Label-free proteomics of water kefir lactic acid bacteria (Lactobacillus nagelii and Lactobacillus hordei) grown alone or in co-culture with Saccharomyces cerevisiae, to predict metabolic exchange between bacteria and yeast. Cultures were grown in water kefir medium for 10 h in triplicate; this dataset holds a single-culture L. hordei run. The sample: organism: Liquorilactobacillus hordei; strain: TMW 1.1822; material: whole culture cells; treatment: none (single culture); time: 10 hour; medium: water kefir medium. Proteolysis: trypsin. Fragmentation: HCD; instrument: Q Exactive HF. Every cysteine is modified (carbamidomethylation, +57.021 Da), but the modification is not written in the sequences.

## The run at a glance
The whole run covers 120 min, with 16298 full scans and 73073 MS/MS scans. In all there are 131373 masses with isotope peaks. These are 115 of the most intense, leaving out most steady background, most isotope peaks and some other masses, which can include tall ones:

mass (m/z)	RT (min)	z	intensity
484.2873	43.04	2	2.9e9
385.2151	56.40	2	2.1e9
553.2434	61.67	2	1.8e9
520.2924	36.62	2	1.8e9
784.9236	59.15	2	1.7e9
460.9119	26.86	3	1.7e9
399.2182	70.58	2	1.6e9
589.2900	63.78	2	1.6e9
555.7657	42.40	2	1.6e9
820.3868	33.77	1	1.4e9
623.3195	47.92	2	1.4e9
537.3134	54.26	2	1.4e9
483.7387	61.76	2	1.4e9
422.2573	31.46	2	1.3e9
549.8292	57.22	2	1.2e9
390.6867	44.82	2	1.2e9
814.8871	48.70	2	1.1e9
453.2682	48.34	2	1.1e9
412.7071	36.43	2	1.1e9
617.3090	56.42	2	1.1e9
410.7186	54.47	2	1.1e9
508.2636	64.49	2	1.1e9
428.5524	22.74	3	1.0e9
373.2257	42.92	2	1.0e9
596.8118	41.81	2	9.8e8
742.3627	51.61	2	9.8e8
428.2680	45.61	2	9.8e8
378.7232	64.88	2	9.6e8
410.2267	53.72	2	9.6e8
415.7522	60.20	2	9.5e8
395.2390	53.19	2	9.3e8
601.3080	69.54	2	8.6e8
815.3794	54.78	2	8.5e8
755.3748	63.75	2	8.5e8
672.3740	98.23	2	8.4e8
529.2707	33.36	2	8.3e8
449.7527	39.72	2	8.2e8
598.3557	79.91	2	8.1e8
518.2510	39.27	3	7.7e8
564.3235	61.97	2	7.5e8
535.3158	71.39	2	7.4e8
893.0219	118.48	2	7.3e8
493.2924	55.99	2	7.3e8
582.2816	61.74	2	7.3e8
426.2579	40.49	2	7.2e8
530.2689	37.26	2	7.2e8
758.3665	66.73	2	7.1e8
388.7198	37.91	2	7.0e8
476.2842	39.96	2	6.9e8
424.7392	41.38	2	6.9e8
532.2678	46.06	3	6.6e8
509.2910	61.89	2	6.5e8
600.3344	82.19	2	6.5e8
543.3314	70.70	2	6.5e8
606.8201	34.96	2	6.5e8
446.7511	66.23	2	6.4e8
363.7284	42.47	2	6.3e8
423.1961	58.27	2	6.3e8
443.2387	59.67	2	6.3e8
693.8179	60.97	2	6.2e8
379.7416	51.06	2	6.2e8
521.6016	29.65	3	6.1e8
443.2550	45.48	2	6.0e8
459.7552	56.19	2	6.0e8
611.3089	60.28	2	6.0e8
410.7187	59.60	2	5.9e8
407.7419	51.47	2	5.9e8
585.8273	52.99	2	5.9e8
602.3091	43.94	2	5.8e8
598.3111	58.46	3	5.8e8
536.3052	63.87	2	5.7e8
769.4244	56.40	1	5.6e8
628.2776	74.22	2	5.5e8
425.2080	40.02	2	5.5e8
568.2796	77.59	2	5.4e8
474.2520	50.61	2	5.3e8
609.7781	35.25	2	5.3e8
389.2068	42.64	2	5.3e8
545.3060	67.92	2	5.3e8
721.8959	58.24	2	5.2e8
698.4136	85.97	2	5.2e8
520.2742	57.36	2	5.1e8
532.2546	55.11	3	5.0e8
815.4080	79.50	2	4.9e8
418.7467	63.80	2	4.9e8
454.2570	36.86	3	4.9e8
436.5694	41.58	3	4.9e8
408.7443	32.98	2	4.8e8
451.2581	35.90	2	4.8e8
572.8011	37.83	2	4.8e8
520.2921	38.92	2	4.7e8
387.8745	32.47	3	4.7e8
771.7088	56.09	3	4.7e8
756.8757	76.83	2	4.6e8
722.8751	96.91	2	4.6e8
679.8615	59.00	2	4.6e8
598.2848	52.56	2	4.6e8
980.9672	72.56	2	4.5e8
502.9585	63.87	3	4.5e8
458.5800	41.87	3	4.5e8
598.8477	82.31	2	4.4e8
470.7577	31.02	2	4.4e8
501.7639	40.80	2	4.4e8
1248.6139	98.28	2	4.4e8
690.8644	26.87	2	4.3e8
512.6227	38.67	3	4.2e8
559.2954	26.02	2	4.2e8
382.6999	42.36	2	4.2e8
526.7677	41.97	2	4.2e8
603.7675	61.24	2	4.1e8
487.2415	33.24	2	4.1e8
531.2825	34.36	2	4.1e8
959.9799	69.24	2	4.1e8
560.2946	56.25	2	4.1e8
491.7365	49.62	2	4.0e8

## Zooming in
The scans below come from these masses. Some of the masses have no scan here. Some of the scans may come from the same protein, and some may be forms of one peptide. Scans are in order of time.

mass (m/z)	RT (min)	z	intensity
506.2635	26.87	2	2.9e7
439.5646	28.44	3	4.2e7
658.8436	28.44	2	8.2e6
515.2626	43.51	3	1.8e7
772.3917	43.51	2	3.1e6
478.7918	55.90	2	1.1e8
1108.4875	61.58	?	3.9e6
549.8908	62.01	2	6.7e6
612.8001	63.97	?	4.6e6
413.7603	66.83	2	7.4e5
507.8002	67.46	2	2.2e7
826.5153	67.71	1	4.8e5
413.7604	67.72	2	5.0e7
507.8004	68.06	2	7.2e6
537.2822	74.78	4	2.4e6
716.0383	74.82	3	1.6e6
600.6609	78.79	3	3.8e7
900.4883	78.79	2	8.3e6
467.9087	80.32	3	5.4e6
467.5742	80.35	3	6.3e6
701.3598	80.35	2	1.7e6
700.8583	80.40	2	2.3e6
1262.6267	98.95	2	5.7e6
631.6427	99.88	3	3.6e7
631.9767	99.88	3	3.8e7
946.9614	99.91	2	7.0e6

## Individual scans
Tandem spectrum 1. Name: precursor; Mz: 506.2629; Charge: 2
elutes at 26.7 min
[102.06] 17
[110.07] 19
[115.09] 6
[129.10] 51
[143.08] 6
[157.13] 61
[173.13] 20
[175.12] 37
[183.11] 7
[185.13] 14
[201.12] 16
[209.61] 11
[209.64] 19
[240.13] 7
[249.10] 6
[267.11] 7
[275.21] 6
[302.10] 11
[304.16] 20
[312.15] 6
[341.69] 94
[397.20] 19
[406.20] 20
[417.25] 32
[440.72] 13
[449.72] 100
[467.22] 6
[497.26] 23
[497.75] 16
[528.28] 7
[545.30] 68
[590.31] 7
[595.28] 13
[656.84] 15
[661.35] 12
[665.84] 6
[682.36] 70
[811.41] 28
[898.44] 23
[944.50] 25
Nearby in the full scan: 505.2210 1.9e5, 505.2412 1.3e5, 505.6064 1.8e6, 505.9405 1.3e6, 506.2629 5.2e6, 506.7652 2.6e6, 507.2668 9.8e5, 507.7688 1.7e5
Assignment: LSEHQIER
Match probability: 0.99
Explained peaks:
[102.06] 17 (Imm-E)
[110.07] 19 (Imm-H)
[115.09] 6 (unknown)
[129.10] 51 (unknown)
[143.08] 6 (unknown)
[157.13] 61 (unknown)
[173.13] 20 (a2)
[175.12] 37 (y1)
[183.11] 7 (b2-H2O)
[185.13] 14 (unknown)
[201.12] 16 (b2)
[209.61] 11 (unknown)
[209.64] 19 (unknown)
[240.13] 7 (unknown)
[249.10] 6 (internal-EH-H2O)
[267.11] 7 (internal-EH)
[275.21] 6 (unknown)
[302.10] 11 (unknown)
[304.16] 20 (y2)
[312.15] 6 (b3-H2O)
[341.69] 94 (y5²⁺)
[397.20] 19 (y6-H2O²⁺)
[406.20] 20 (y6²⁺)
[417.25] 32 (y3)
[440.72] 13 (y7-H2O²⁺)
[449.72] 100 (y7²⁺)
[467.22] 6 (b4)
[497.26] 23 (parent-H2O²⁺)
[497.75] 16 (parent-NH3²⁺)
[528.28] 7 (y4-NH3)
[545.30] 68 (y4)
[590.31] 7 (unknown)
[595.28] 13 (b5)
[656.84] 15 (unknown)
[661.35] 12 (unknown)
[665.84] 6 (unknown)
[682.36] 70 (y5)
[811.41] 28 (y6)
[898.44] 23 (y7)
[944.50] 25 (unknown)

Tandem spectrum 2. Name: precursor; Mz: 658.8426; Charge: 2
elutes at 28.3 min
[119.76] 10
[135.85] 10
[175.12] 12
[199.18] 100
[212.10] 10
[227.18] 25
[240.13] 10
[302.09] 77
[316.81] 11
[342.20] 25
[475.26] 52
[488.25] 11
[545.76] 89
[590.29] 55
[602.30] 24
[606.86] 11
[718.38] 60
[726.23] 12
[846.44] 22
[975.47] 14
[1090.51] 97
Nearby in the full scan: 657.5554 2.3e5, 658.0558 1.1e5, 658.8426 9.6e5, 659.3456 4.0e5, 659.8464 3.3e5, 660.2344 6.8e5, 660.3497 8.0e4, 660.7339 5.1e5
Assignment: LIDEQKDSVNR
Match probability: 0.99
Explained peaks:
[119.76] 10 (unknown)
[135.85] 10 (unknown)
[175.12] 12 (y1)
[199.18] 100 (a2)
[212.10] 10 (unknown)
[227.18] 25 (b2)
[240.13] 10 (unknown)
[302.09] 77 (unknown)
[316.81] 11 (unknown)
[342.20] 25 (b3)
[475.26] 52 (y4)
[488.25] 11 (y8²⁺)
[545.76] 89 (y9²⁺)
[590.29] 55 (y5)
[602.30] 24 (y10²⁺)
[606.86] 11 (unknown)
[718.38] 60 (y6)
[726.23] 12 (unknown)
[846.44] 22 (y7)
[975.47] 14 (y8)
[1090.51] 97 (y9)

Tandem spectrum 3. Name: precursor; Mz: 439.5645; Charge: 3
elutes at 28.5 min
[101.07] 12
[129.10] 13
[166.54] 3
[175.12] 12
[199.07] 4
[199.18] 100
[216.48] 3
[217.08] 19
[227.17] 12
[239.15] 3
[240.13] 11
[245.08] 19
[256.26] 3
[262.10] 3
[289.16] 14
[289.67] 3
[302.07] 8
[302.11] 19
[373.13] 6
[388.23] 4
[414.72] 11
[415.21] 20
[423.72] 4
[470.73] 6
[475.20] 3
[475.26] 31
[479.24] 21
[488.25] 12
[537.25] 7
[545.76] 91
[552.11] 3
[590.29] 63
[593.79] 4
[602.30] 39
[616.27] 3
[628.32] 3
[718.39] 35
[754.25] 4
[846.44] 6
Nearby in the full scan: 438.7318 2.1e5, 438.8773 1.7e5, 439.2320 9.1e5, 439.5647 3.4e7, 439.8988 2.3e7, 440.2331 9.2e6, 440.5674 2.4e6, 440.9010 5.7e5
The same neutral mass as scan 2, in a different charge state and at about the same time. The peaks in common include scan 2's y1, y4, y5, y6, y7, y8²⁺, y9²⁺ and y10²⁺.
Assignment: LIDEQKDSVNR
Match probability: 0.99
Explained peaks:
[101.07] 12 (Imm-Q)
[129.10] 13 (unknown)
[166.54] 3 (unknown)
[175.12] 12 (y1)
[199.07] 4 (unknown)
[199.18] 100 (a2)
[216.48] 3 (unknown)
[217.08] 19 (internal-DE-CO)
[227.17] 12 (b2)
[239.15] 3 (unknown)
[240.13] 11 (unknown)
[245.08] 19 (internal-DE)
[256.26] 3 (unknown)
[262.10] 3 (unknown)
[289.16] 14 (y2)
[289.67] 3 (unknown)
[302.07] 8 (unknown)
[302.11] 19 (unknown)
[373.13] 6 (internal-DEQ)
[388.23] 4 (y3)
[414.72] 11 (y7-H2O²⁺)
[415.21] 20 (y7-NH3²⁺)
[423.72] 4 (y7²⁺)
[470.73] 6 (unknown)
[475.20] 3 (unknown)
[475.26] 31 (y4)
[479.24] 21 (y8-H2O²⁺)
[488.25] 12 (y8²⁺)
[537.25] 7 (y9-NH3²⁺)
[545.76] 91 (y9²⁺)
[552.11] 3 (unknown)
[590.29] 63 (y5)
[593.79] 4 (y10-NH3²⁺)
[602.30] 39 (y10²⁺)
[616.27] 3 (unknown)
[628.32] 3 (unknown)
[718.39] 35 (y6)
[754.25] 4 (unknown)
[846.44] 6 (y7)

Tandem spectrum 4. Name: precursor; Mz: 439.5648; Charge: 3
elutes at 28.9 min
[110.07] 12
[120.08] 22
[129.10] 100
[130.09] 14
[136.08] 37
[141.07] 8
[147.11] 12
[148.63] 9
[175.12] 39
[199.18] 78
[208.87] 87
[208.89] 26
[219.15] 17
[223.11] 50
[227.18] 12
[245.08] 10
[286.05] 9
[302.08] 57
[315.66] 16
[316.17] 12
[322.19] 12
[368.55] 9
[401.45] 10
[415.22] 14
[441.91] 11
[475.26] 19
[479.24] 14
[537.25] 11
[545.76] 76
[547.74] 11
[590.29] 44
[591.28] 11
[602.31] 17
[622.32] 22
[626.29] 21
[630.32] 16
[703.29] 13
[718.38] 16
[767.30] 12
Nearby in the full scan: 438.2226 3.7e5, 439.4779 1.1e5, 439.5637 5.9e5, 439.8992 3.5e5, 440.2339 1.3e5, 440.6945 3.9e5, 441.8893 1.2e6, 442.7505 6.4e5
The same precursor as scan 3 and at about the same time. Shared peaks include that scan's b2, y1, y4, y5, y6, y9²⁺ and y10²⁺.
Assignment: LIDEQKDSVNR
Match probability: 0.99
Explained peaks:
[110.07] 12 (unknown)
[120.08] 22 (unknown)
[129.10] 100 (unknown)
[130.09] 14 (unknown)
[136.08] 37 (unknown)
[141.07] 8 (unknown)
[147.11] 12 (unknown)
[148.63] 9 (unknown)
[175.12] 39 (y1)
[199.18] 78 (a2)
[208.87] 87 (unknown)
[208.89] 26 (unknown)
[219.15] 17 (unknown)
[223.11] 50 (unknown)
[227.18] 12 (b2)
[245.08] 10 (unknown)
[286.05] 9 (unknown)
[302.08] 57 (unknown)
[315.66] 16 (unknown)
[316.17] 12 (unknown)
[322.19] 12 (unknown)
[368.55] 9 (unknown)
[401.45] 10 (unknown)
[415.22] 14 (y7-NH3²⁺)
[441.91] 11 (unknown)
[475.26] 19 (y4)
[479.24] 14 (y8-H2O²⁺)
[537.25] 11 (y9-NH3²⁺)
[545.76] 76 (y9²⁺)
[547.74] 11 (unknown)
[590.29] 44 (y5)
[591.28] 11 (unknown)
[602.31] 17 (y10²⁺)
[622.32] 22 (unknown)
[626.29] 21 (unknown)
[630.32] 16 (unknown)
[703.29] 13 (unknown)
[718.38] 16 (y6)
[767.30] 12 (unknown)

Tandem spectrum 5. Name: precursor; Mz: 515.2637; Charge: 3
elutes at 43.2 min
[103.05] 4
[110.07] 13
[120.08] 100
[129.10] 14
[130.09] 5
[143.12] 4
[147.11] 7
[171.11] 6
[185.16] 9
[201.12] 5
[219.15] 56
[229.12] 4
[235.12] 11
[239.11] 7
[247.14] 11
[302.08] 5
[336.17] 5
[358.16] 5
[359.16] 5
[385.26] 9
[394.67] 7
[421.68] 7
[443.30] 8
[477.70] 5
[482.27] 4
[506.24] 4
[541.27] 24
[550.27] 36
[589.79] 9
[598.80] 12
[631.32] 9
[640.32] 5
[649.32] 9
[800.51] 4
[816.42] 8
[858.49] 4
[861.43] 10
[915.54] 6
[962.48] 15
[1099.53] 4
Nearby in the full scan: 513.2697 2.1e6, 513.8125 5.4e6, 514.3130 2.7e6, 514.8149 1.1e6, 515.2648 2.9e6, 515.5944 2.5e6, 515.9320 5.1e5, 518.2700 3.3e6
Assignment: FVTPHTTEEQNLK
Match probability: 0.99
Explained peaks:
[103.05] 4 (unknown)
[110.07] 13 (Imm-H)
[120.08] 100 (Imm-F)
[129.10] 14 (y1-H2O)
[130.09] 5 (y1-NH3)
[143.12] 4 (unknown)
[147.11] 7 (y1)
[171.11] 6 (unknown)
[185.16] 9 (unknown)
[201.12] 5 (internal-VT)
[219.15] 56 (a2)
[229.12] 4 (unknown)
[235.12] 11 (internal-PH)
[239.11] 7 (internal-HT)
[247.14] 11 (b2)
[302.08] 5 (unknown)
[336.17] 5 (internal-TPH)
[358.16] 5 (unknown)
[359.16] 5 (unknown)
[385.26] 9 (unknown)
[394.67] 7 (unknown)
[421.68] 7 (unknown)
[443.30] 8 (unknown)
[477.70] 5 (unknown)
[482.27] 4 (unknown)
[506.24] 4 (unknown)
[541.27] 24 (y9-H2O²⁺)
[550.27] 36 (y9²⁺)
[589.79] 9 (y10-H2O²⁺)
[598.80] 12 (y10²⁺)
[631.32] 9 (unknown)
[640.32] 5 (y11-H2O²⁺)
[649.32] 9 (y11²⁺)
[800.51] 4 (unknown)
[816.42] 8 (unknown)
[858.49] 4 (unknown)
[861.43] 10 (y7)
[915.54] 6 (unknown)
[962.48] 15 (y8)
[1099.53] 4 (y9)

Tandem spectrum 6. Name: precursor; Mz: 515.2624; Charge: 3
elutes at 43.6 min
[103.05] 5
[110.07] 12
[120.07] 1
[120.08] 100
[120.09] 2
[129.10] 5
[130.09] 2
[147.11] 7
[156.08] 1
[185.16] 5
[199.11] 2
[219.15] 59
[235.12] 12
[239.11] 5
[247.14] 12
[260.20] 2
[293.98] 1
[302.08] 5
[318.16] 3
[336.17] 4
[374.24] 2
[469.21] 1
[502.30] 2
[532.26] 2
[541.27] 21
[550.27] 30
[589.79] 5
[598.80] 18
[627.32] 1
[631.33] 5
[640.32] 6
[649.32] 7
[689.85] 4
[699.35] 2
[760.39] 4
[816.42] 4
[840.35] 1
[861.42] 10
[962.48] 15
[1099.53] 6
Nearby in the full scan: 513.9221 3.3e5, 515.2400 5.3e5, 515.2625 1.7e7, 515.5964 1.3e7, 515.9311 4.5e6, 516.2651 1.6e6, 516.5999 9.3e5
Same precursor as scan 5 and at about the same time. Recurring here: scan 5's b2, y1, y7, y8, y9, y9²⁺, y10²⁺ and y11²⁺.
Assignment: FVTPHTTEEQNLK
Match probability: 0.99
Explained peaks:
[103.05] 5 (unknown)
[110.07] 12 (Imm-H)
[120.07] 1 (unknown)
[120.08] 100 (Imm-F)
[120.09] 2 (unknown)
[129.10] 5 (y1-H2O)
[130.09] 2 (y1-NH3)
[147.11] 7 (y1)
[156.08] 1 (unknown)
[185.16] 5 (unknown)
[199.11] 2 (internal-TP)
[219.15] 59 (a2)
[235.12] 12 (internal-PH)
[239.11] 5 (internal-HT)
[247.14] 12 (b2)
[260.20] 2 (y2)
[293.98] 1 (unknown)
[302.08] 5 (unknown)
[318.16] 3 (internal-TPH-H2O)
[336.17] 4 (internal-TPH)
[374.24] 2 (y3)
[469.21] 1 (internal-HTTE)
[502.30] 2 (y4)
[532.26] 2 (unknown)
[541.27] 21 (y9-H2O²⁺)
[550.27] 30 (y9²⁺)
[589.79] 5 (y10-H2O²⁺)
[598.80] 18 (y10²⁺)
[627.32] 1 (unknown)
[631.33] 5 (unknown)
[640.32] 6 (y11-H2O²⁺)
[649.32] 7 (y11²⁺)
[689.85] 4 (y12-H2O²⁺)
[699.35] 2 (unknown)
[760.39] 4 (y6)
[816.42] 4 (unknown)
[840.35] 1 (unknown)
[861.42] 10 (y7)
[962.48] 15 (y8)
[1099.53] 6 (y9)

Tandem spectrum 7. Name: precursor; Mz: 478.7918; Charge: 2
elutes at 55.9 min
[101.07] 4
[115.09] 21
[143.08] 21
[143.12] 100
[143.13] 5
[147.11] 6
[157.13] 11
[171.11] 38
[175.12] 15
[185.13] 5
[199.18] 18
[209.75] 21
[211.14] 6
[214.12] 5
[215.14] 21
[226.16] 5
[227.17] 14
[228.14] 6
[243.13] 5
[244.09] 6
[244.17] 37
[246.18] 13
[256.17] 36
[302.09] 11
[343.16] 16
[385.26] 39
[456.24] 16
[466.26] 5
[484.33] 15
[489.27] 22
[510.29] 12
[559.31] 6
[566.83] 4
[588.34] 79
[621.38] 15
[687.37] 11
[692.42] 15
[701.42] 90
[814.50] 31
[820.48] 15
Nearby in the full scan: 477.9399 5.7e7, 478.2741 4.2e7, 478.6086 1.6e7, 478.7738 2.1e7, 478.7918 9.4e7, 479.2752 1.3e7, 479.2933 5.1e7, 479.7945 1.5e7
Assignment: AAILVNEVK
Match probability: 0.99
Explained peaks:
[101.07] 4 (unknown)
[115.09] 21 (a2)
[143.08] 21 (b2)
[143.12] 100 (unknown)
[143.13] 5 (unknown)
[147.11] 6 (y1)
[157.13] 11 (unknown)
[171.11] 38 (unknown)
[175.12] 15 (unknown)
[185.13] 5 (unknown)
[199.18] 18 (unknown)
[209.75] 21 (unknown)
[211.14] 6 (unknown)
[214.12] 5 (unknown)
[215.14] 21 (unknown)
[226.16] 5 (unknown)
[227.17] 14 (unknown)
[228.14] 6 (unknown)
[243.13] 5 (unknown)
[244.09] 6 (unknown)
[244.17] 37 (unknown)
[246.18] 13 (y2)
[256.17] 36 (b3)
[302.09] 11 (unknown)
[343.16] 16 (internal-VNE)
[385.26] 39 (unknown)
[456.24] 16 (internal-LVNE)
[466.26] 5 (unknown)
[484.33] 15 (unknown)
[489.27] 22 (y4)
[510.29] 12 (unknown)
[559.31] 6 (unknown)
[566.83] 4 (unknown)
[588.34] 79 (y5)
[621.38] 15 (unknown)
[687.37] 11 (unknown)
[692.42] 15 (unknown)
[701.42] 90 (y6)
[814.50] 31 (y7)
[820.48] 15 (unknown)

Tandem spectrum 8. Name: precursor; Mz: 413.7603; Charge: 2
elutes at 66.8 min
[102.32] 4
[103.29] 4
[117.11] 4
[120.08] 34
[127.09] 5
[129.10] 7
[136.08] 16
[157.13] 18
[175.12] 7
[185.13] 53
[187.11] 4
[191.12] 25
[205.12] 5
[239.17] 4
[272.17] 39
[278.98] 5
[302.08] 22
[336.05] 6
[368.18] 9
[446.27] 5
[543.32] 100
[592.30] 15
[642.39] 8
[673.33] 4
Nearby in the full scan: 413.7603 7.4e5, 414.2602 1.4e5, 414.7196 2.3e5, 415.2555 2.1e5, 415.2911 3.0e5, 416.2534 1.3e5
Assignment: LAVPGLTR
Match probability: 0.98
Explained peaks:
[102.32] 4 (unknown)
[103.29] 4 (unknown)
[117.11] 4 (unknown)
[120.08] 34 (unknown)
[127.09] 5 (unknown)
[129.10] 7 (unknown)
[136.08] 16 (unknown)
[157.13] 18 (a2)
[175.12] 7 (y1)
[185.13] 53 (b2)
[187.11] 4 (unknown)
[191.12] 25 (unknown)
[205.12] 5 (unknown)
[239.17] 4 (unknown)
[272.17] 39 (y5²⁺)
[278.98] 5 (unknown)
[302.08] 22 (unknown)
[336.05] 6 (unknown)
[368.18] 9 (unknown)
[446.27] 5 (y4)
[543.32] 100 (y5)
[592.30] 15 (unknown)
[642.39] 8 (y6)
[673.33] 4 (unknown)

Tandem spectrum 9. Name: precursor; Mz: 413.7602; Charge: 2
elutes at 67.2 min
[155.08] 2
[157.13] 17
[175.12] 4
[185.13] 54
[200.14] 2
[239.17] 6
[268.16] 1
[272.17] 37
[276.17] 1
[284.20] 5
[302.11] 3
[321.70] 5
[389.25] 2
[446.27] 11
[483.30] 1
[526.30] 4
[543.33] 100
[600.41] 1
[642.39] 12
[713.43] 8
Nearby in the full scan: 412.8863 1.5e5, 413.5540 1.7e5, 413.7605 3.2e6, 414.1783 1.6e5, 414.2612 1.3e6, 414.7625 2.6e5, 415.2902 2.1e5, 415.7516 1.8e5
The same precursor as scan 8 and at about the same time. Recurring here: scan 8's b2, y1, y4, y5, y5²⁺ and y6.
Assignment: LAVPGLTR
Match probability: 0.99
Explained peaks:
[155.08] 2 (internal-PG)
[157.13] 17 (a2)
[175.12] 4 (y1)
[185.13] 54 (b2)
[200.14] 2 (unknown)
[239.17] 6 (unknown)
[268.16] 1 (internal-AVP)
[272.17] 37 (y5²⁺)
[276.17] 1 (y2)
[284.20] 5 (b3)
[302.11] 3 (unknown)
[321.70] 5 (y6²⁺)
[389.25] 2 (y3)
[446.27] 11 (y4)
[483.30] 1 (unknown)
[526.30] 4 (y5-NH3)
[543.33] 100 (y5)
[600.41] 1 (unknown)
[642.39] 12 (y6)
[713.43] 8 (y7)

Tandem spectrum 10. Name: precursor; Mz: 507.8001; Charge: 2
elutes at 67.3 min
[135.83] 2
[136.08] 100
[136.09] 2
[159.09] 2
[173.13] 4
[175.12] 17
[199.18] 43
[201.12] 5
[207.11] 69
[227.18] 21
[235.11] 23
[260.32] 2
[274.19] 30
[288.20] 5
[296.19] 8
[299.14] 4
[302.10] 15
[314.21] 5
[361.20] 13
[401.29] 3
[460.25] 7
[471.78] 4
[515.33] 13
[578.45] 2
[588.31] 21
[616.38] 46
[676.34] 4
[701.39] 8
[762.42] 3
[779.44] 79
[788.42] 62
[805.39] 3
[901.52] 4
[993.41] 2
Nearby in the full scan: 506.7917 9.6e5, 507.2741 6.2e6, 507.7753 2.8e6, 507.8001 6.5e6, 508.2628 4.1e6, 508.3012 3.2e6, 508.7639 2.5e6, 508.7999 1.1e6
Assignment: LLSLQADVR
Match probability: 0.99
Explained peaks:
[135.83] 2 (unknown)
[136.08] 100 (unknown)
[136.09] 2 (unknown)
[159.09] 2 (unknown)
[173.13] 4 (unknown)
[175.12] 17 (y1)
[199.18] 43 (a2)
[201.12] 5 (unknown)
[207.11] 69 (unknown)
[227.18] 21 (b2)
[235.11] 23 (unknown)
[260.32] 2 (unknown)
[274.19] 30 (y2)
[288.20] 5 (unknown)
[296.19] 8 (b3-H2O)
[299.14] 4 (unknown)
[302.10] 15 (unknown)
[314.21] 5 (b3)
[361.20] 13 (unknown)
[401.29] 3 (unknown)
[460.25] 7 (y4)
[471.78] 4 (unknown)
[515.33] 13 (unknown)
[578.45] 2 (unknown)
[588.31] 21 (y5)
[616.38] 46 (unknown)
[676.34] 4 (unknown)
[701.39] 8 (y6)
[762.42] 3 (unknown)
[779.44] 79 (unknown)
[788.42] 62 (y7)
[805.39] 3 (unknown)
[901.52] 4 (unknown)
[993.41] 2 (unknown)

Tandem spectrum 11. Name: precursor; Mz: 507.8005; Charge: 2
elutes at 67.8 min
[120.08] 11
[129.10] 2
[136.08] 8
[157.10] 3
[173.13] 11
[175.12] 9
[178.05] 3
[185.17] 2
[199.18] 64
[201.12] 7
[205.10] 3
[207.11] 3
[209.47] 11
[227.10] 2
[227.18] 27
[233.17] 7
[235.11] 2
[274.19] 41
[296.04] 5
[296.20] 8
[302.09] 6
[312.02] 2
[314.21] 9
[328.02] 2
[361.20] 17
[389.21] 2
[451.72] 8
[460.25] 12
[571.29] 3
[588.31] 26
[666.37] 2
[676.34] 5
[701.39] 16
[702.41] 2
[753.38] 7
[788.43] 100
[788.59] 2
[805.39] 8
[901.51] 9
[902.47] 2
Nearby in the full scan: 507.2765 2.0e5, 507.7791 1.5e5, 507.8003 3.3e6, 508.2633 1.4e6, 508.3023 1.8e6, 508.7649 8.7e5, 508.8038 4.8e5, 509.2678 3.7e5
The same precursor as scan 10 and at about the same time. The peaks in common include scan 10's b2, b3, y1, y2, y4, y5, y6 and y7.
Assignment: LLSLQADVR
Match probability: 0.99
Explained peaks:
[120.08] 11 (unknown)
[129.10] 2 (unknown)
[136.08] 8 (unknown)
[157.10] 3 (unknown)
[173.13] 11 (internal-LS-CO)
[175.12] 9 (y1)
[178.05] 3 (unknown)
[185.17] 2 (unknown)
[199.18] 64 (a2)
[201.12] 7 (internal-LS)
[205.10] 3 (unknown)
[207.11] 3 (unknown)
[209.47] 11 (unknown)
[227.10] 2 (unknown)
[227.18] 27 (b2)
[233.17] 7 (unknown)
[235.11] 2 (unknown)
[274.19] 41 (y2)
[296.04] 5 (unknown)
[296.20] 8 (b3-H2O)
[302.09] 6 (unknown)
[312.02] 2 (unknown)
[314.21] 9 (b3)
[328.02] 2 (unknown)
[361.20] 17 (unknown)
[389.21] 2 (y3)
[451.72] 8 (unknown)
[460.25] 12 (y4)
[571.29] 3 (y5-NH3)
[588.31] 26 (y5)
[666.37] 2 (unknown)
[676.34] 5 (unknown)
[701.39] 16 (y6)
[702.41] 2 (unknown)
[753.38] 7 (unknown)
[788.43] 100 (y7)
[788.59] 2 (unknown)
[805.39] 8 (unknown)
[901.51] 9 (y8)
[902.47] 2 (unknown)

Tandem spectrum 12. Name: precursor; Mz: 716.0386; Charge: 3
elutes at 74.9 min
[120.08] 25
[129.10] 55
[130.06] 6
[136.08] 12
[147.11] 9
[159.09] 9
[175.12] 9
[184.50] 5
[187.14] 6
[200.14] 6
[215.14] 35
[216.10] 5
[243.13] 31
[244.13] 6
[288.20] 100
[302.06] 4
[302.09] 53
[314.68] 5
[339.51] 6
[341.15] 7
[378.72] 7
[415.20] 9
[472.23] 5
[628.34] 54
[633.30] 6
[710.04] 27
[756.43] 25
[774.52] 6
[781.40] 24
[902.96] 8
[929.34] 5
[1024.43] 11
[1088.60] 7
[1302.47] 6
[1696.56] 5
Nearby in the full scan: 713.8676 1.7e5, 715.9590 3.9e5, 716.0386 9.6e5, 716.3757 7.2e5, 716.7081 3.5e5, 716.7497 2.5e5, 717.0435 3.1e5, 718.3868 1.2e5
Assignment: ELVDKFEDAETIKPQDLR
Match probability: 0.90
Explained peaks:
[120.08] 25 (Imm-F)
[129.10] 55 (unknown)
[130.06] 6 (unknown)
[136.08] 12 (unknown)
[147.11] 9 (unknown)
[159.09] 9 (unknown)
[175.12] 9 (y1)
[184.50] 5 (unknown)
[187.14] 6 (unknown)
[200.14] 6 (unknown)
[215.14] 35 (a2)
[216.10] 5 (unknown)
[243.13] 31 (b2)
[244.13] 6 (internal-DK)
[288.20] 100 (y2)
[302.06] 4 (unknown)
[302.09] 53 (unknown)
[314.68] 5 (unknown)
[339.51] 6 (unknown)
[341.15] 7 (internal-PQD)
[378.72] 7 (y6²⁺)
[415.20] 9 (unknown)
[472.23] 5 (unknown)
[628.34] 54 (y5)
[633.30] 6 (unknown)
[710.04] 27 (parent-H2O³⁺)
[756.43] 25 (y6)
[774.52] 6 (unknown)
[781.40] 24 (y13²⁺)
[902.96] 8 (y15²⁺)
[929.34] 5 (unknown)
[1024.43] 11 (unknown)
[1088.60] 7 (unknown)
[1302.47] 6 (unknown)
[1696.56] 5 (unknown)

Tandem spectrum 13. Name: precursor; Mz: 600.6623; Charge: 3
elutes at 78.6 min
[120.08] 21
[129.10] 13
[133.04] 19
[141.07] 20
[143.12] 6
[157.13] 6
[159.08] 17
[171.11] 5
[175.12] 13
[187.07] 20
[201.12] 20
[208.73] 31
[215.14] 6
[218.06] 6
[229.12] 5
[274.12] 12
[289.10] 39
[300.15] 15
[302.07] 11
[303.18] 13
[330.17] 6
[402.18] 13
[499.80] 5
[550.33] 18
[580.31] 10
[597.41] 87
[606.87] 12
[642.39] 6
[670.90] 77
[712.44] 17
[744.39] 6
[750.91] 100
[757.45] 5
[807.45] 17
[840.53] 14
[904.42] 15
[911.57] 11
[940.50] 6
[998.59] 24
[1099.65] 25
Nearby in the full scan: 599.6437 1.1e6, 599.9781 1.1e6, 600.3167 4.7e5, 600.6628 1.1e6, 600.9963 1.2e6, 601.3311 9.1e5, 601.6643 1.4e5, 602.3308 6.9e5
Assignment: ADICGALTSAKDPVILR
Match probability: 0.99
Explained peaks:
[120.08] 21 (unknown)
[129.10] 13 (unknown)
[133.04] 19 (Imm-C(cam))
[141.07] 20 (unknown)
[143.12] 6 (unknown)
[157.13] 6 (unknown)
[159.08] 17 (a2)
[171.11] 5 (unknown)
[175.12] 13 (y1)
[187.07] 20 (b2)
[201.12] 20 (internal-DI-CO)
[208.73] 31 (unknown)
[215.14] 6 (internal-LT)
[218.06] 6 (internal-CG)
[229.12] 5 (internal-DI)
[274.12] 12 (internal-IC)
[289.10] 39 (internal-CGA)
[300.15] 15 (b3)
[302.07] 11 (unknown)
[303.18] 13 (unknown)
[330.17] 6 (unknown)
[402.18] 13 (internal-ICGA)
[499.80] 5 (y9²⁺)
[550.33] 18 (y10²⁺)
[580.31] 10 (unknown)
[597.41] 87 (y5)
[606.87] 12 (y11²⁺)
[642.39] 6 (y12²⁺)
[670.90] 77 (y13²⁺)
[712.44] 17 (y6)
[744.39] 6 (unknown)
[750.91] 100 (y14²⁺)
[757.45] 5 (unknown)
[807.45] 17 (y15²⁺)
[840.53] 14 (y7)
[904.42] 15 (unknown)
[911.57] 11 (y8)
[940.50] 6 (unknown)
[998.59] 24 (y9)
[1099.65] 25 (y10)

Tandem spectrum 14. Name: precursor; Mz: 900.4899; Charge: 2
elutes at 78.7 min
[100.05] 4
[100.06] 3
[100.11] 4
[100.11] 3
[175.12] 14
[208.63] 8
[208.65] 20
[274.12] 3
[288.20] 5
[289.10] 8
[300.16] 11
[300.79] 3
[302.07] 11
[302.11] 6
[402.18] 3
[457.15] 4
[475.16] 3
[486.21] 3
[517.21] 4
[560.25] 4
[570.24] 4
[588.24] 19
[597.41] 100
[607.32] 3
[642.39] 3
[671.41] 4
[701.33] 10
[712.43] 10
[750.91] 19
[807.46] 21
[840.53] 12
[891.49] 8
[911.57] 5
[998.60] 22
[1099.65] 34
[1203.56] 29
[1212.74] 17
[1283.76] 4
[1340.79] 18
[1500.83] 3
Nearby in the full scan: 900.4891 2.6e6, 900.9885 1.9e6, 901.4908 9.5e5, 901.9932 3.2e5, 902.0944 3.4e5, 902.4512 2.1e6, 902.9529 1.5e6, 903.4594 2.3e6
The same neutral mass as scan 13, in a different charge state and at about the same time. Recurring here: that scan's y6, y7, y8, y9, y10, y12²⁺, y14²⁺ and y15²⁺.
Assignment: ADICGALTSAKDPVILR
Match probability: 0.99
Explained peaks:
[100.05] 4 (unknown)
[100.06] 3 (unknown)
[100.11] 4 (unknown)
[100.11] 3 (unknown)
[175.12] 14 (y1)
[208.63] 8 (unknown)
[208.65] 20 (unknown)
[274.12] 3 (internal-IC)
[288.20] 5 (y2)
[289.10] 8 (internal-CGA)
[300.16] 11 (b3)
[300.79] 3 (unknown)
[302.07] 11 (unknown)
[302.11] 6 (unknown)
[402.18] 3 (internal-ICGA)
[457.15] 4 (unknown)
[475.16] 3 (unknown)
[486.21] 3 (unknown)
[517.21] 4 (b5)
[560.25] 4 (a6)
[570.24] 4 (b6-H2O)
[588.24] 19 (b6)
[597.41] 100 (y5)
[607.32] 3 (unknown)
[642.39] 3 (y12²⁺)
[671.41] 4 (unknown)
[701.33] 10 (b7)
[712.43] 10 (y6)
[750.91] 19 (y14²⁺)
[807.46] 21 (y15²⁺)
[840.53] 12 (y7)
[891.49] 8 (parent-H2O²⁺)
[911.57] 5 (y8)
[998.60] 22 (y9)
[1099.65] 34 (y10)
[1203.56] 29 (b12)
[1212.74] 17 (y11)
[1283.76] 4 (y12)
[1340.79] 18 (y13)
[1500.83] 3 (y14)

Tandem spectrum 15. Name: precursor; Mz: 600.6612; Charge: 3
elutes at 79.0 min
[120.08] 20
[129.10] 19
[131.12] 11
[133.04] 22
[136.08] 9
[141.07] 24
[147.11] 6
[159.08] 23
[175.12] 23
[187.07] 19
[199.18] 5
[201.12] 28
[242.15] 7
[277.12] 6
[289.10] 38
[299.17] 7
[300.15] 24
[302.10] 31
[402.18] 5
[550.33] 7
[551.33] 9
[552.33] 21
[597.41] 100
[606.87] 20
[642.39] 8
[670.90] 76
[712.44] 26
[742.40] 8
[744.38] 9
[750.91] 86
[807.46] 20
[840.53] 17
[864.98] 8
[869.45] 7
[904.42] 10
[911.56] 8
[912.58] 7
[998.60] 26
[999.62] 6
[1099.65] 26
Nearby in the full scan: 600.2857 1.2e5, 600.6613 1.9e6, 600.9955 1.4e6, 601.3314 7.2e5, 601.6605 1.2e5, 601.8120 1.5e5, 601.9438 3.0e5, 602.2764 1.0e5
The same precursor as scan 13 and at about the same time. The peaks in common include that scan's y9, y10, y10²⁺, y11²⁺, y12²⁺, y13²⁺, y14²⁺ and y15²⁺.
Assignment: ADICGALTSAKDPVILR
Match probability: 0.99
Explained peaks:
[120.08] 20 (unknown)
[129.10] 19 (unknown)
[131.12] 11 (unknown)
[133.04] 22 (Imm-C(cam))
[136.08] 9 (unknown)
[141.07] 24 (unknown)
[147.11] 6 (unknown)
[159.08] 23 (a2)
[175.12] 23 (y1)
[187.07] 19 (b2)
[199.18] 5 (unknown)
[201.12] 28 (unknown)
[242.15] 7 (internal-GAL)
[277.12] 6 (unknown)
[289.10] 38 (internal-CGA)
[299.17] 7 (unknown)
[300.15] 24 (b3)
[302.10] 31 (unknown)
[402.18] 5 (internal-ICGA)
[550.33] 7 (y10²⁺)
[551.33] 9 (unknown)
[552.33] 21 (unknown)
[597.41] 100 (y5)
[606.87] 20 (y11²⁺)
[642.39] 8 (y12²⁺)
[670.90] 76 (y13²⁺)
[712.44] 26 (y6)
[742.40] 8 (y14-NH3²⁺)
[744.38] 9 (unknown)
[750.91] 86 (y14²⁺)
[807.46] 20 (y15²⁺)
[840.53] 17 (y7)
[864.98] 8 (y16²⁺)
[869.45] 7 (unknown)
[904.42] 10 (unknown)
[911.56] 8 (y8)
[912.58] 7 (unknown)
[998.60] 26 (y9)
[999.62] 6 (unknown)
[1099.65] 26 (y10)

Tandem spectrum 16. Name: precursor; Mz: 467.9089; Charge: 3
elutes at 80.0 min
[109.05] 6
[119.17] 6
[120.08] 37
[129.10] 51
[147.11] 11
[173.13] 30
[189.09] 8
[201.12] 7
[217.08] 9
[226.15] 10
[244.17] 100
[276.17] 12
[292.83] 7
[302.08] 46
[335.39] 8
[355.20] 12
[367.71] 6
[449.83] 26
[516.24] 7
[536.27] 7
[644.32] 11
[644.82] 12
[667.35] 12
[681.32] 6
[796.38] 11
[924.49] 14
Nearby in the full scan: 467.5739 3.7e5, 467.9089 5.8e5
Assignment: LSEFKEFFEPK at M+1
Match probability: 0.99
Explained peaks:
[109.05] 6 (unknown)
[119.17] 6 (unknown)
[120.08] 37 (Imm-F)
[129.10] 51 (y1-H2O)
[147.11] 11 (y1)
[173.13] 30 (a2)
[189.09] 8 (internal-SE-CO)
[201.12] 7 (b2)
[217.08] 9 (internal-SE)
[226.15] 10 (y2-H2O)
[244.17] 100 (y2)
[276.17] 12 (internal-FK)
[292.83] 7 (unknown)
[302.08] 46 (unknown)
[335.39] 8 (unknown)
[355.20] 12 (y3-H2O)
[367.71] 6 (unknown)
[449.83] 26 (unknown)
[516.24] 7 (unknown)
[536.27] 7 (y8²⁺)
[644.32] 11 (y10²⁺)
[644.82] 12 (y10²⁺ M+1)
[667.35] 12 (y5)
[681.32] 6 (unknown)
[796.38] 11 (y6)
[924.49] 14 (y7)

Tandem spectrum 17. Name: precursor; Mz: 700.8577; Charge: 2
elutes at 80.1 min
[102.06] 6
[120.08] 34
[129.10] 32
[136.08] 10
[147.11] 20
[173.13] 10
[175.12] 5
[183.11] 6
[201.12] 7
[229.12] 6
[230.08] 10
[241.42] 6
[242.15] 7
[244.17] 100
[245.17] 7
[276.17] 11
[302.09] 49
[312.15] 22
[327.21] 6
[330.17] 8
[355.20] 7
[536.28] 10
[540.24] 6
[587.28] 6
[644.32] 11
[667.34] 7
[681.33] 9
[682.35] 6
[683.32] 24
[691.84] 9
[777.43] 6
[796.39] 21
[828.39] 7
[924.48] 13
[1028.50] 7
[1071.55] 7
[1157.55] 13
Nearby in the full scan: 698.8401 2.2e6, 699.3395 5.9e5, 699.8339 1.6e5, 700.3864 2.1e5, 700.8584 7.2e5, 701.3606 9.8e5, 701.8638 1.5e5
Assignment: LSEFKEFFEPK
Match probability: 0.99
Explained peaks:
[102.06] 6 (Imm-E)
[120.08] 34 (Imm-F)
[129.10] 32 (y1-H2O)
[136.08] 10 (unknown)
[147.11] 20 (y1)
[173.13] 10 (a2)
[175.12] 5 (unknown)
[183.11] 6 (b2-H2O)
[201.12] 7 (b2)
[229.12] 6 (unknown)
[230.08] 10 (unknown)
[241.42] 6 (unknown)
[242.15] 7 (unknown)
[244.17] 100 (y2)
[245.17] 7 (unknown)
[276.17] 11 (internal-FK)
[302.09] 49 (unknown)
[312.15] 22 (b3-H2O)
[327.21] 6 (unknown)
[330.17] 8 (b3)
[355.20] 7 (y3-H2O)
[536.28] 10 (y8²⁺)
[540.24] 6 (unknown)
[587.28] 6 (unknown)
[644.32] 11 (y10²⁺)
[667.34] 7 (y5)
[681.33] 9 (unknown)
[682.35] 6 (unknown)
[683.32] 24 (unknown)
[691.84] 9 (parent-H2O²⁺)
[777.43] 6 (unknown)
[796.39] 21 (y6)
[828.39] 7 (unknown)
[924.48] 13 (y7)
[1028.50] 7 (b8)
[1071.55] 7 (y8)
[1157.55] 13 (b9)

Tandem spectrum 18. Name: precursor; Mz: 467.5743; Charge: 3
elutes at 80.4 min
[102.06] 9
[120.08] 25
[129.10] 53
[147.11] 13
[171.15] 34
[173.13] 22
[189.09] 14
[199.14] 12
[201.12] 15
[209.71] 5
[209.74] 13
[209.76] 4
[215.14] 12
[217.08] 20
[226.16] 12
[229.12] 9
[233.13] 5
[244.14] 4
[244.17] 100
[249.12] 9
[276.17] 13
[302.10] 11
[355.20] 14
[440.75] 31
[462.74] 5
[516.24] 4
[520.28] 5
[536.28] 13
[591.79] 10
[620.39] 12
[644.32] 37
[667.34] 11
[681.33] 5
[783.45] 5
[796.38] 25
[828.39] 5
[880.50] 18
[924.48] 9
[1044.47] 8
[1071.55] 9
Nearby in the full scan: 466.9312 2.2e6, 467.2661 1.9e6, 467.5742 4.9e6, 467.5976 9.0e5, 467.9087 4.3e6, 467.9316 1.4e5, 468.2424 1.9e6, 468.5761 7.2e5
Same neutral mass as scan 17, at another charge and at about the same time. Recurring here: scan 17's y1, y2, y5, y6, y7, y8, y8²⁺ and y10²⁺.
Assignment: LSEFKEFFEPK
Match probability: 0.99
Explained peaks:
[102.06] 9 (Imm-E)
[120.08] 25 (Imm-F)
[129.10] 53 (y1-H2O)
[147.11] 13 (y1)
[171.15] 34 (unknown)
[173.13] 22 (a2)
[189.09] 14 (internal-SE-CO)
[199.14] 12 (unknown)
[201.12] 15 (b2)
[209.71] 5 (unknown)
[209.74] 13 (unknown)
[209.76] 4 (unknown)
[215.14] 12 (unknown)
[217.08] 20 (internal-SE)
[226.16] 12 (y2-H2O)
[229.12] 9 (unknown)
[233.13] 5 (unknown)
[244.14] 4 (unknown)
[244.17] 100 (y2)
[249.12] 9 (unknown)
[276.17] 13 (internal-FK)
[302.10] 11 (unknown)
[355.20] 14 (y3-H2O)
[440.75] 31 (unknown)
[462.74] 5 (y7²⁺)
[516.24] 4 (unknown)
[520.28] 5 (y4)
[536.28] 13 (y8²⁺)
[591.79] 10 (y9-H2O²⁺)
[620.39] 12 (unknown)
[644.32] 37 (y10²⁺)
[667.34] 11 (y5)
[681.33] 5 (unknown)
[783.45] 5 (unknown)
[796.38] 25 (y6)
[828.39] 5 (unknown)
[880.50] 18 (unknown)
[924.48] 9 (y7)
[1044.47] 8 (unknown)
[1071.55] 9 (y8)

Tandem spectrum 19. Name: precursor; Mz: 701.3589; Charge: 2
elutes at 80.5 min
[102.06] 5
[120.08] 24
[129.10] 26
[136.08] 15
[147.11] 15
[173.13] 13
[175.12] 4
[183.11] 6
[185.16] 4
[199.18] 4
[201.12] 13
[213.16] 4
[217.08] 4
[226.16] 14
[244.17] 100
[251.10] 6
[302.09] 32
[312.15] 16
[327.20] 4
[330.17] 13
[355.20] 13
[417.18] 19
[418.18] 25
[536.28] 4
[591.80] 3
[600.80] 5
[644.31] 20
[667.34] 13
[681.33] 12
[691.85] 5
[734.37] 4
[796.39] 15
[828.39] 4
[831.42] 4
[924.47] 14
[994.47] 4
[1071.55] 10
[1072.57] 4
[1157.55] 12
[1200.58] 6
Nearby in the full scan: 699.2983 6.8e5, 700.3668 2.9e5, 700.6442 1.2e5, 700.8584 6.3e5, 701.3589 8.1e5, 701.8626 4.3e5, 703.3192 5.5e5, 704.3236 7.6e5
Assignment: LSEFKEFFEPK at M+1
Match probability: 0.99
Explained peaks:
[102.06] 5 (Imm-E)
[120.08] 24 (Imm-F)
[129.10] 26 (y1-H2O)
[136.08] 15 (unknown)
[147.11] 15 (y1)
[173.13] 13 (a2)
[175.12] 4 (unknown)
[183.11] 6 (b2-H2O)
[185.16] 4 (unknown)
[199.18] 4 (unknown)
[201.12] 13 (b2)
[213.16] 4 (unknown)
[217.08] 4 (internal-SE)
[226.16] 14 (y2-H2O)
[244.17] 100 (y2)
[251.10] 6 (unknown)
[302.09] 32 (unknown)
[312.15] 16 (b3-H2O)
[327.20] 4 (unknown)
[330.17] 13 (b3)
[355.20] 13 (y3-H2O)
[417.18] 19 (unknown)
[418.18] 25 (unknown)
[536.28] 4 (y8²⁺)
[591.80] 3 (y9-H2O²⁺)
[600.80] 5 (y9²⁺)
[644.31] 20 (y10²⁺)
[667.34] 13 (y5)
[681.33] 12 (unknown)
[691.85] 5 (parent-H2O²⁺)
[734.37] 4 (b6)
[796.39] 15 (y6)
[828.39] 4 (unknown)
[831.42] 4 (unknown)
[924.47] 14 (y7)
[994.47] 4 (unknown)
[1071.55] 10 (y8)
[1072.57] 4 (unknown)
[1157.55] 12 (b9)
[1200.58] 6 (y9)

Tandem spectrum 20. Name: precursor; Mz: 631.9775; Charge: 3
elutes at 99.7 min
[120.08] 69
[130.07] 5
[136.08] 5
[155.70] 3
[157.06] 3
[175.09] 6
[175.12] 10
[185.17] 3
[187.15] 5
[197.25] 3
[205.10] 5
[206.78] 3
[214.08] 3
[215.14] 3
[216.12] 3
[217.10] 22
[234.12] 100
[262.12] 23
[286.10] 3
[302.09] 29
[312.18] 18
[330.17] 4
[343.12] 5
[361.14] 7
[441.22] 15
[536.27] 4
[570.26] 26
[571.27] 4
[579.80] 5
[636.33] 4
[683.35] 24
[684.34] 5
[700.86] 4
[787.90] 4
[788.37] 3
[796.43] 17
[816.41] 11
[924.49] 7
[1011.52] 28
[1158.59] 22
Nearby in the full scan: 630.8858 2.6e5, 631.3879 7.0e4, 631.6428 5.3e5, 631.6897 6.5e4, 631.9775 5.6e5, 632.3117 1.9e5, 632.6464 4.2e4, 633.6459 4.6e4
Assignment: NFGSSELFSQLLEEHR at M+1
Match probability: 0.99
Explained peaks:
[120.08] 69 (Imm-F)
[130.07] 5 (unknown)
[136.08] 5 (unknown)
[155.70] 3 (unknown)
[157.06] 3 (unknown)
[175.09] 6 (unknown)
[175.12] 10 (y1)
[185.17] 3 (unknown)
[187.15] 5 (unknown)
[197.25] 3 (unknown)
[205.10] 5 (internal-FG)
[206.78] 3 (unknown)
[214.08] 3 (unknown)
[215.14] 3 (unknown)
[216.12] 3 (unknown)
[217.10] 22 (unknown)
[234.12] 100 (a2)
[262.12] 23 (b2)
[286.10] 3 (unknown)
[302.09] 29 (unknown)
[312.18] 18 (y2)
[330.17] 4 (internal-SEL)
[343.12] 5 (unknown)
[361.14] 7 (internal-GSSE)
[441.22] 15 (y3)
[536.27] 4 (unknown)
[570.26] 26 (y4)
[571.27] 4 (unknown)
[579.80] 5 (y9²⁺)
[636.33] 4 (y10²⁺)
[683.35] 24 (y5)
[684.34] 5 (unknown)
[700.86] 4 (y11²⁺)
[787.90] 4 (y13²⁺)
[788.37] 3 (unknown)
[796.43] 17 (y6)
[816.41] 11 (y14²⁺)
[924.49] 7 (y7)
[1011.52] 28 (y8)
[1158.59] 22 (y9)

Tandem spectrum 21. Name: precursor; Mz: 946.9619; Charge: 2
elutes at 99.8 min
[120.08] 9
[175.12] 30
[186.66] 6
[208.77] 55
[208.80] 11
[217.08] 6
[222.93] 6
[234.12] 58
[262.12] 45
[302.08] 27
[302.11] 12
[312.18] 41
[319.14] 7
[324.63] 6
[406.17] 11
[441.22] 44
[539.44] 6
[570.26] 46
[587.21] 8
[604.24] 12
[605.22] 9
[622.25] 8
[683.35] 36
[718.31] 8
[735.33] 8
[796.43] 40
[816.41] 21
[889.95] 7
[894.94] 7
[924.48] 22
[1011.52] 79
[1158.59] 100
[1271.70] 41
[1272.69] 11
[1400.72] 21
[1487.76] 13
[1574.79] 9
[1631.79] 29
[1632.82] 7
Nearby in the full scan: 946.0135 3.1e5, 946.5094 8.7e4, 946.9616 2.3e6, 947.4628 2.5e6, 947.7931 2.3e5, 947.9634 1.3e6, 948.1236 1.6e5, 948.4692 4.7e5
Assignment: NFGSSELFSQLLEEHR
Match probability: 0.99
Explained peaks:
[120.08] 9 (Imm-F)
[175.12] 30 (y1)
[186.66] 6 (unknown)
[208.77] 55 (unknown)
[208.80] 11 (unknown)
[217.08] 6 (unknown)
[222.93] 6 (unknown)
[234.12] 58 (a2)
[262.12] 45 (b2)
[302.08] 27 (unknown)
[302.11] 12 (b3-NH3)
[312.18] 41 (y2)
[319.14] 7 (b3)
[324.63] 6 (unknown)
[406.17] 11 (b4)
[441.22] 44 (y3)
[539.44] 6 (unknown)
[570.26] 46 (y4)
[587.21] 8 (unknown)
[604.24] 12 (b6-H2O)
[605.22] 9 (b6-NH3)
[622.25] 8 (b6)
[683.35] 36 (y5)
[718.31] 8 (b7-NH3)
[735.33] 8 (b7)
[796.43] 40 (y6)
[816.41] 21 (y14²⁺)
[889.95] 7 (y15²⁺)
[894.94] 7 (unknown)
[924.48] 22 (y7)
[1011.52] 79 (y8)
[1158.59] 100 (y9)
[1271.70] 41 (unknown)
[1272.69] 11 (unknown)
[1400.72] 21 (y11)
[1487.76] 13 (y12)
[1574.79] 9 (y13)
[1631.79] 29 (y14)
[1632.82] 7 (unknown)

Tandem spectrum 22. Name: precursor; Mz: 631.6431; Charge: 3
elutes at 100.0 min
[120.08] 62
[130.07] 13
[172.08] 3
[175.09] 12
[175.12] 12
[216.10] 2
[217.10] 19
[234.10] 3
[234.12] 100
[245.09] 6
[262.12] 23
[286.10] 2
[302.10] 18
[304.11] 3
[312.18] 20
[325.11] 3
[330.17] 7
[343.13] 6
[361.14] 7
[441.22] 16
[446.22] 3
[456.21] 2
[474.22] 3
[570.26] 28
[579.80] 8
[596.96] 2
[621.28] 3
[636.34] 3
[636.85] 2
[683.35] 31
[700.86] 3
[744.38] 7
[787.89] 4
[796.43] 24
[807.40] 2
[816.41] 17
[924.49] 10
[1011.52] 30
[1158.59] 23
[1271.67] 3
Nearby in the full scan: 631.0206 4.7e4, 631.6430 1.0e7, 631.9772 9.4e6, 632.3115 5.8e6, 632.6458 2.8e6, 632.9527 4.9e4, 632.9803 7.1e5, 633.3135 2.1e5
Same neutral mass as scan 21, in a different charge state and at about the same time. The peaks in common include scan 21's y3, y4, y5, y6, y7, y8, y9 and y14²⁺.
Assignment: NFGSSELFSQLLEEHR
Match probability: 0.99
Explained peaks:
[120.08] 62 (Imm-F)
[130.07] 13 (unknown)
[172.08] 3 (unknown)
[175.09] 12 (unknown)
[175.12] 12 (y1)
[216.10] 2 (internal-SQ)
[217.10] 19 (unknown)
[234.10] 3 (unknown)
[234.12] 100 (a2)
[245.09] 6 (b2-NH3)
[262.12] 23 (b2)
[286.10] 2 (internal-SSE-H2O)
[302.10] 18 (unknown)
[304.11] 3 (internal-SSE)
[312.18] 20 (y2)
[325.11] 3 (unknown)
[330.17] 7 (internal-SEL)
[343.13] 6 (unknown)
[361.14] 7 (unknown)
[441.22] 16 (y3)
[446.22] 3 (unknown)
[456.21] 2 (unknown)
[474.22] 3 (unknown)
[570.26] 28 (y4)
[579.80] 8 (y9²⁺)
[596.96] 2 (unknown)
[621.28] 3 (unknown)
[636.34] 3 (y10²⁺)
[636.85] 2 (unknown)
[683.35] 31 (y5)
[700.86] 3 (y11²⁺)
[744.38] 7 (y12²⁺)
[787.89] 4 (y13²⁺)
[796.43] 24 (y6)
[807.40] 2 (y14-H2O²⁺)
[816.41] 17 (y14²⁺)
[924.49] 10 (y7)
[1011.52] 30 (y8)
[1158.59] 23 (y9)
[1271.67] 3 (y10)

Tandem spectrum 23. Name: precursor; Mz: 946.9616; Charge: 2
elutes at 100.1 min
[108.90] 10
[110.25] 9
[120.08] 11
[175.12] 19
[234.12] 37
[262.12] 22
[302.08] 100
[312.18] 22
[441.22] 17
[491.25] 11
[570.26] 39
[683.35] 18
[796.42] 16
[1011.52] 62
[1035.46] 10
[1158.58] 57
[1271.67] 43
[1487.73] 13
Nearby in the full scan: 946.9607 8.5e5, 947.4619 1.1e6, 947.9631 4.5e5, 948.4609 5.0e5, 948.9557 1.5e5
The same precursor as scan 21 and at about the same time. Recurring here: scan 21's y2, y3, y4, y5, y6, y8, y9 and y12.
Assignment: NFGSSELFSQLLEEHR
Match probability: 0.99
Explained peaks:
[108.90] 10 (unknown)
[110.25] 9 (unknown)
[120.08] 11 (Imm-F)
[175.12] 19 (y1)
[234.12] 37 (a2)
[262.12] 22 (b2)
[302.08] 100 (unknown)
[312.18] 22 (y2)
[441.22] 17 (y3)
[491.25] 11 (unknown)
[570.26] 39 (y4)
[683.35] 18 (y5)
[796.42] 16 (y6)
[1011.52] 62 (y8)
[1035.46] 10 (unknown)
[1158.58] 57 (y9)
[1271.67] 43 (y10)
[1487.73] 13 (y12)

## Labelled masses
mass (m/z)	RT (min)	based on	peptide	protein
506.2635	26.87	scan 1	LSEHQIER	Aminopeptidase (A0A3S6QR89)
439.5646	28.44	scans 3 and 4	LIDEQKDSVNR	Aminopeptidase (A0A3S6QR89)
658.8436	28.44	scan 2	LIDEQKDSVNR	Aminopeptidase (A0A3S6QR89)
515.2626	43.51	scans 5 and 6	FVTPHTTEEQNLK	Aminopeptidase (A0A3S6QR89)
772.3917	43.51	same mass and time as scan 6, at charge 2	FVTPHTTEEQNLK	Aminopeptidase (A0A3S6QR89)
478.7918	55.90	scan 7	AAILVNEVK	Aminopeptidase (A0A3S6QR89)
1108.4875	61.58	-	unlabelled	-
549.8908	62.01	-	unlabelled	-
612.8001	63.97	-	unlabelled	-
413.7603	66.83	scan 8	LAVPGLTR	Aminopeptidase (A0A3S6QR89)
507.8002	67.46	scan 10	LLSLQADVR	Aminopeptidase (A0A3S6QR89)
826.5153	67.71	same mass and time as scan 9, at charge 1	LAVPGLTR	Aminopeptidase (A0A3S6QR89)
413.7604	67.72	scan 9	LAVPGLTR	Aminopeptidase (A0A3S6QR89)
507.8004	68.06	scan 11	LLSLQADVR	Aminopeptidase (A0A3S6QR89)
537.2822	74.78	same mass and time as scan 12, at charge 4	ELVDKFEDAETIKPQDLR	Aminopeptidase (A0A3S6QR89)
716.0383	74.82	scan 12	ELVDKFEDAETIKPQDLR	Aminopeptidase (A0A3S6QR89)
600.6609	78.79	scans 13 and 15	ADICGALTSAKDPVILR	Aminopeptidase (A0A3S6QR89)
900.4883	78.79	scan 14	ADICGALTSAKDPVILR	Aminopeptidase (A0A3S6QR89)
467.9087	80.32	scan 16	LSEFKEFFEPK at M+1	Aminopeptidase (A0A3S6QR89)
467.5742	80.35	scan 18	LSEFKEFFEPK	Aminopeptidase (A0A3S6QR89)
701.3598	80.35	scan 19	LSEFKEFFEPK at M+1	Aminopeptidase (A0A3S6QR89)
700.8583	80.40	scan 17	LSEFKEFFEPK	Aminopeptidase (A0A3S6QR89)
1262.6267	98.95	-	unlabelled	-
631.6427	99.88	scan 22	NFGSSELFSQLLEEHR	Aminopeptidase (A0A3S6QR89)
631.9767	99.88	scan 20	NFGSSELFSQLLEEHR at M+1	Aminopeptidase (A0A3S6QR89)
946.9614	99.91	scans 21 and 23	NFGSSELFSQLLEEHR	Aminopeptidase (A0A3S6QR89)

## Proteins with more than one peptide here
- Scans 1, 2, 3, 4, 5, 6, 7, 8, 9, 10, 11, 12, 13, 14, 15, 16, 17, 18, 19, 20, 21, 22 and 23: 10 peptides of Aminopeptidase (BSQ49_00620, A0A3S6QR89, Liquorilactobacillus hordei). These scans cover residues 592-604, 610-617, 664-697, 706-740, 794-812 and 827-837 of its 843 residues.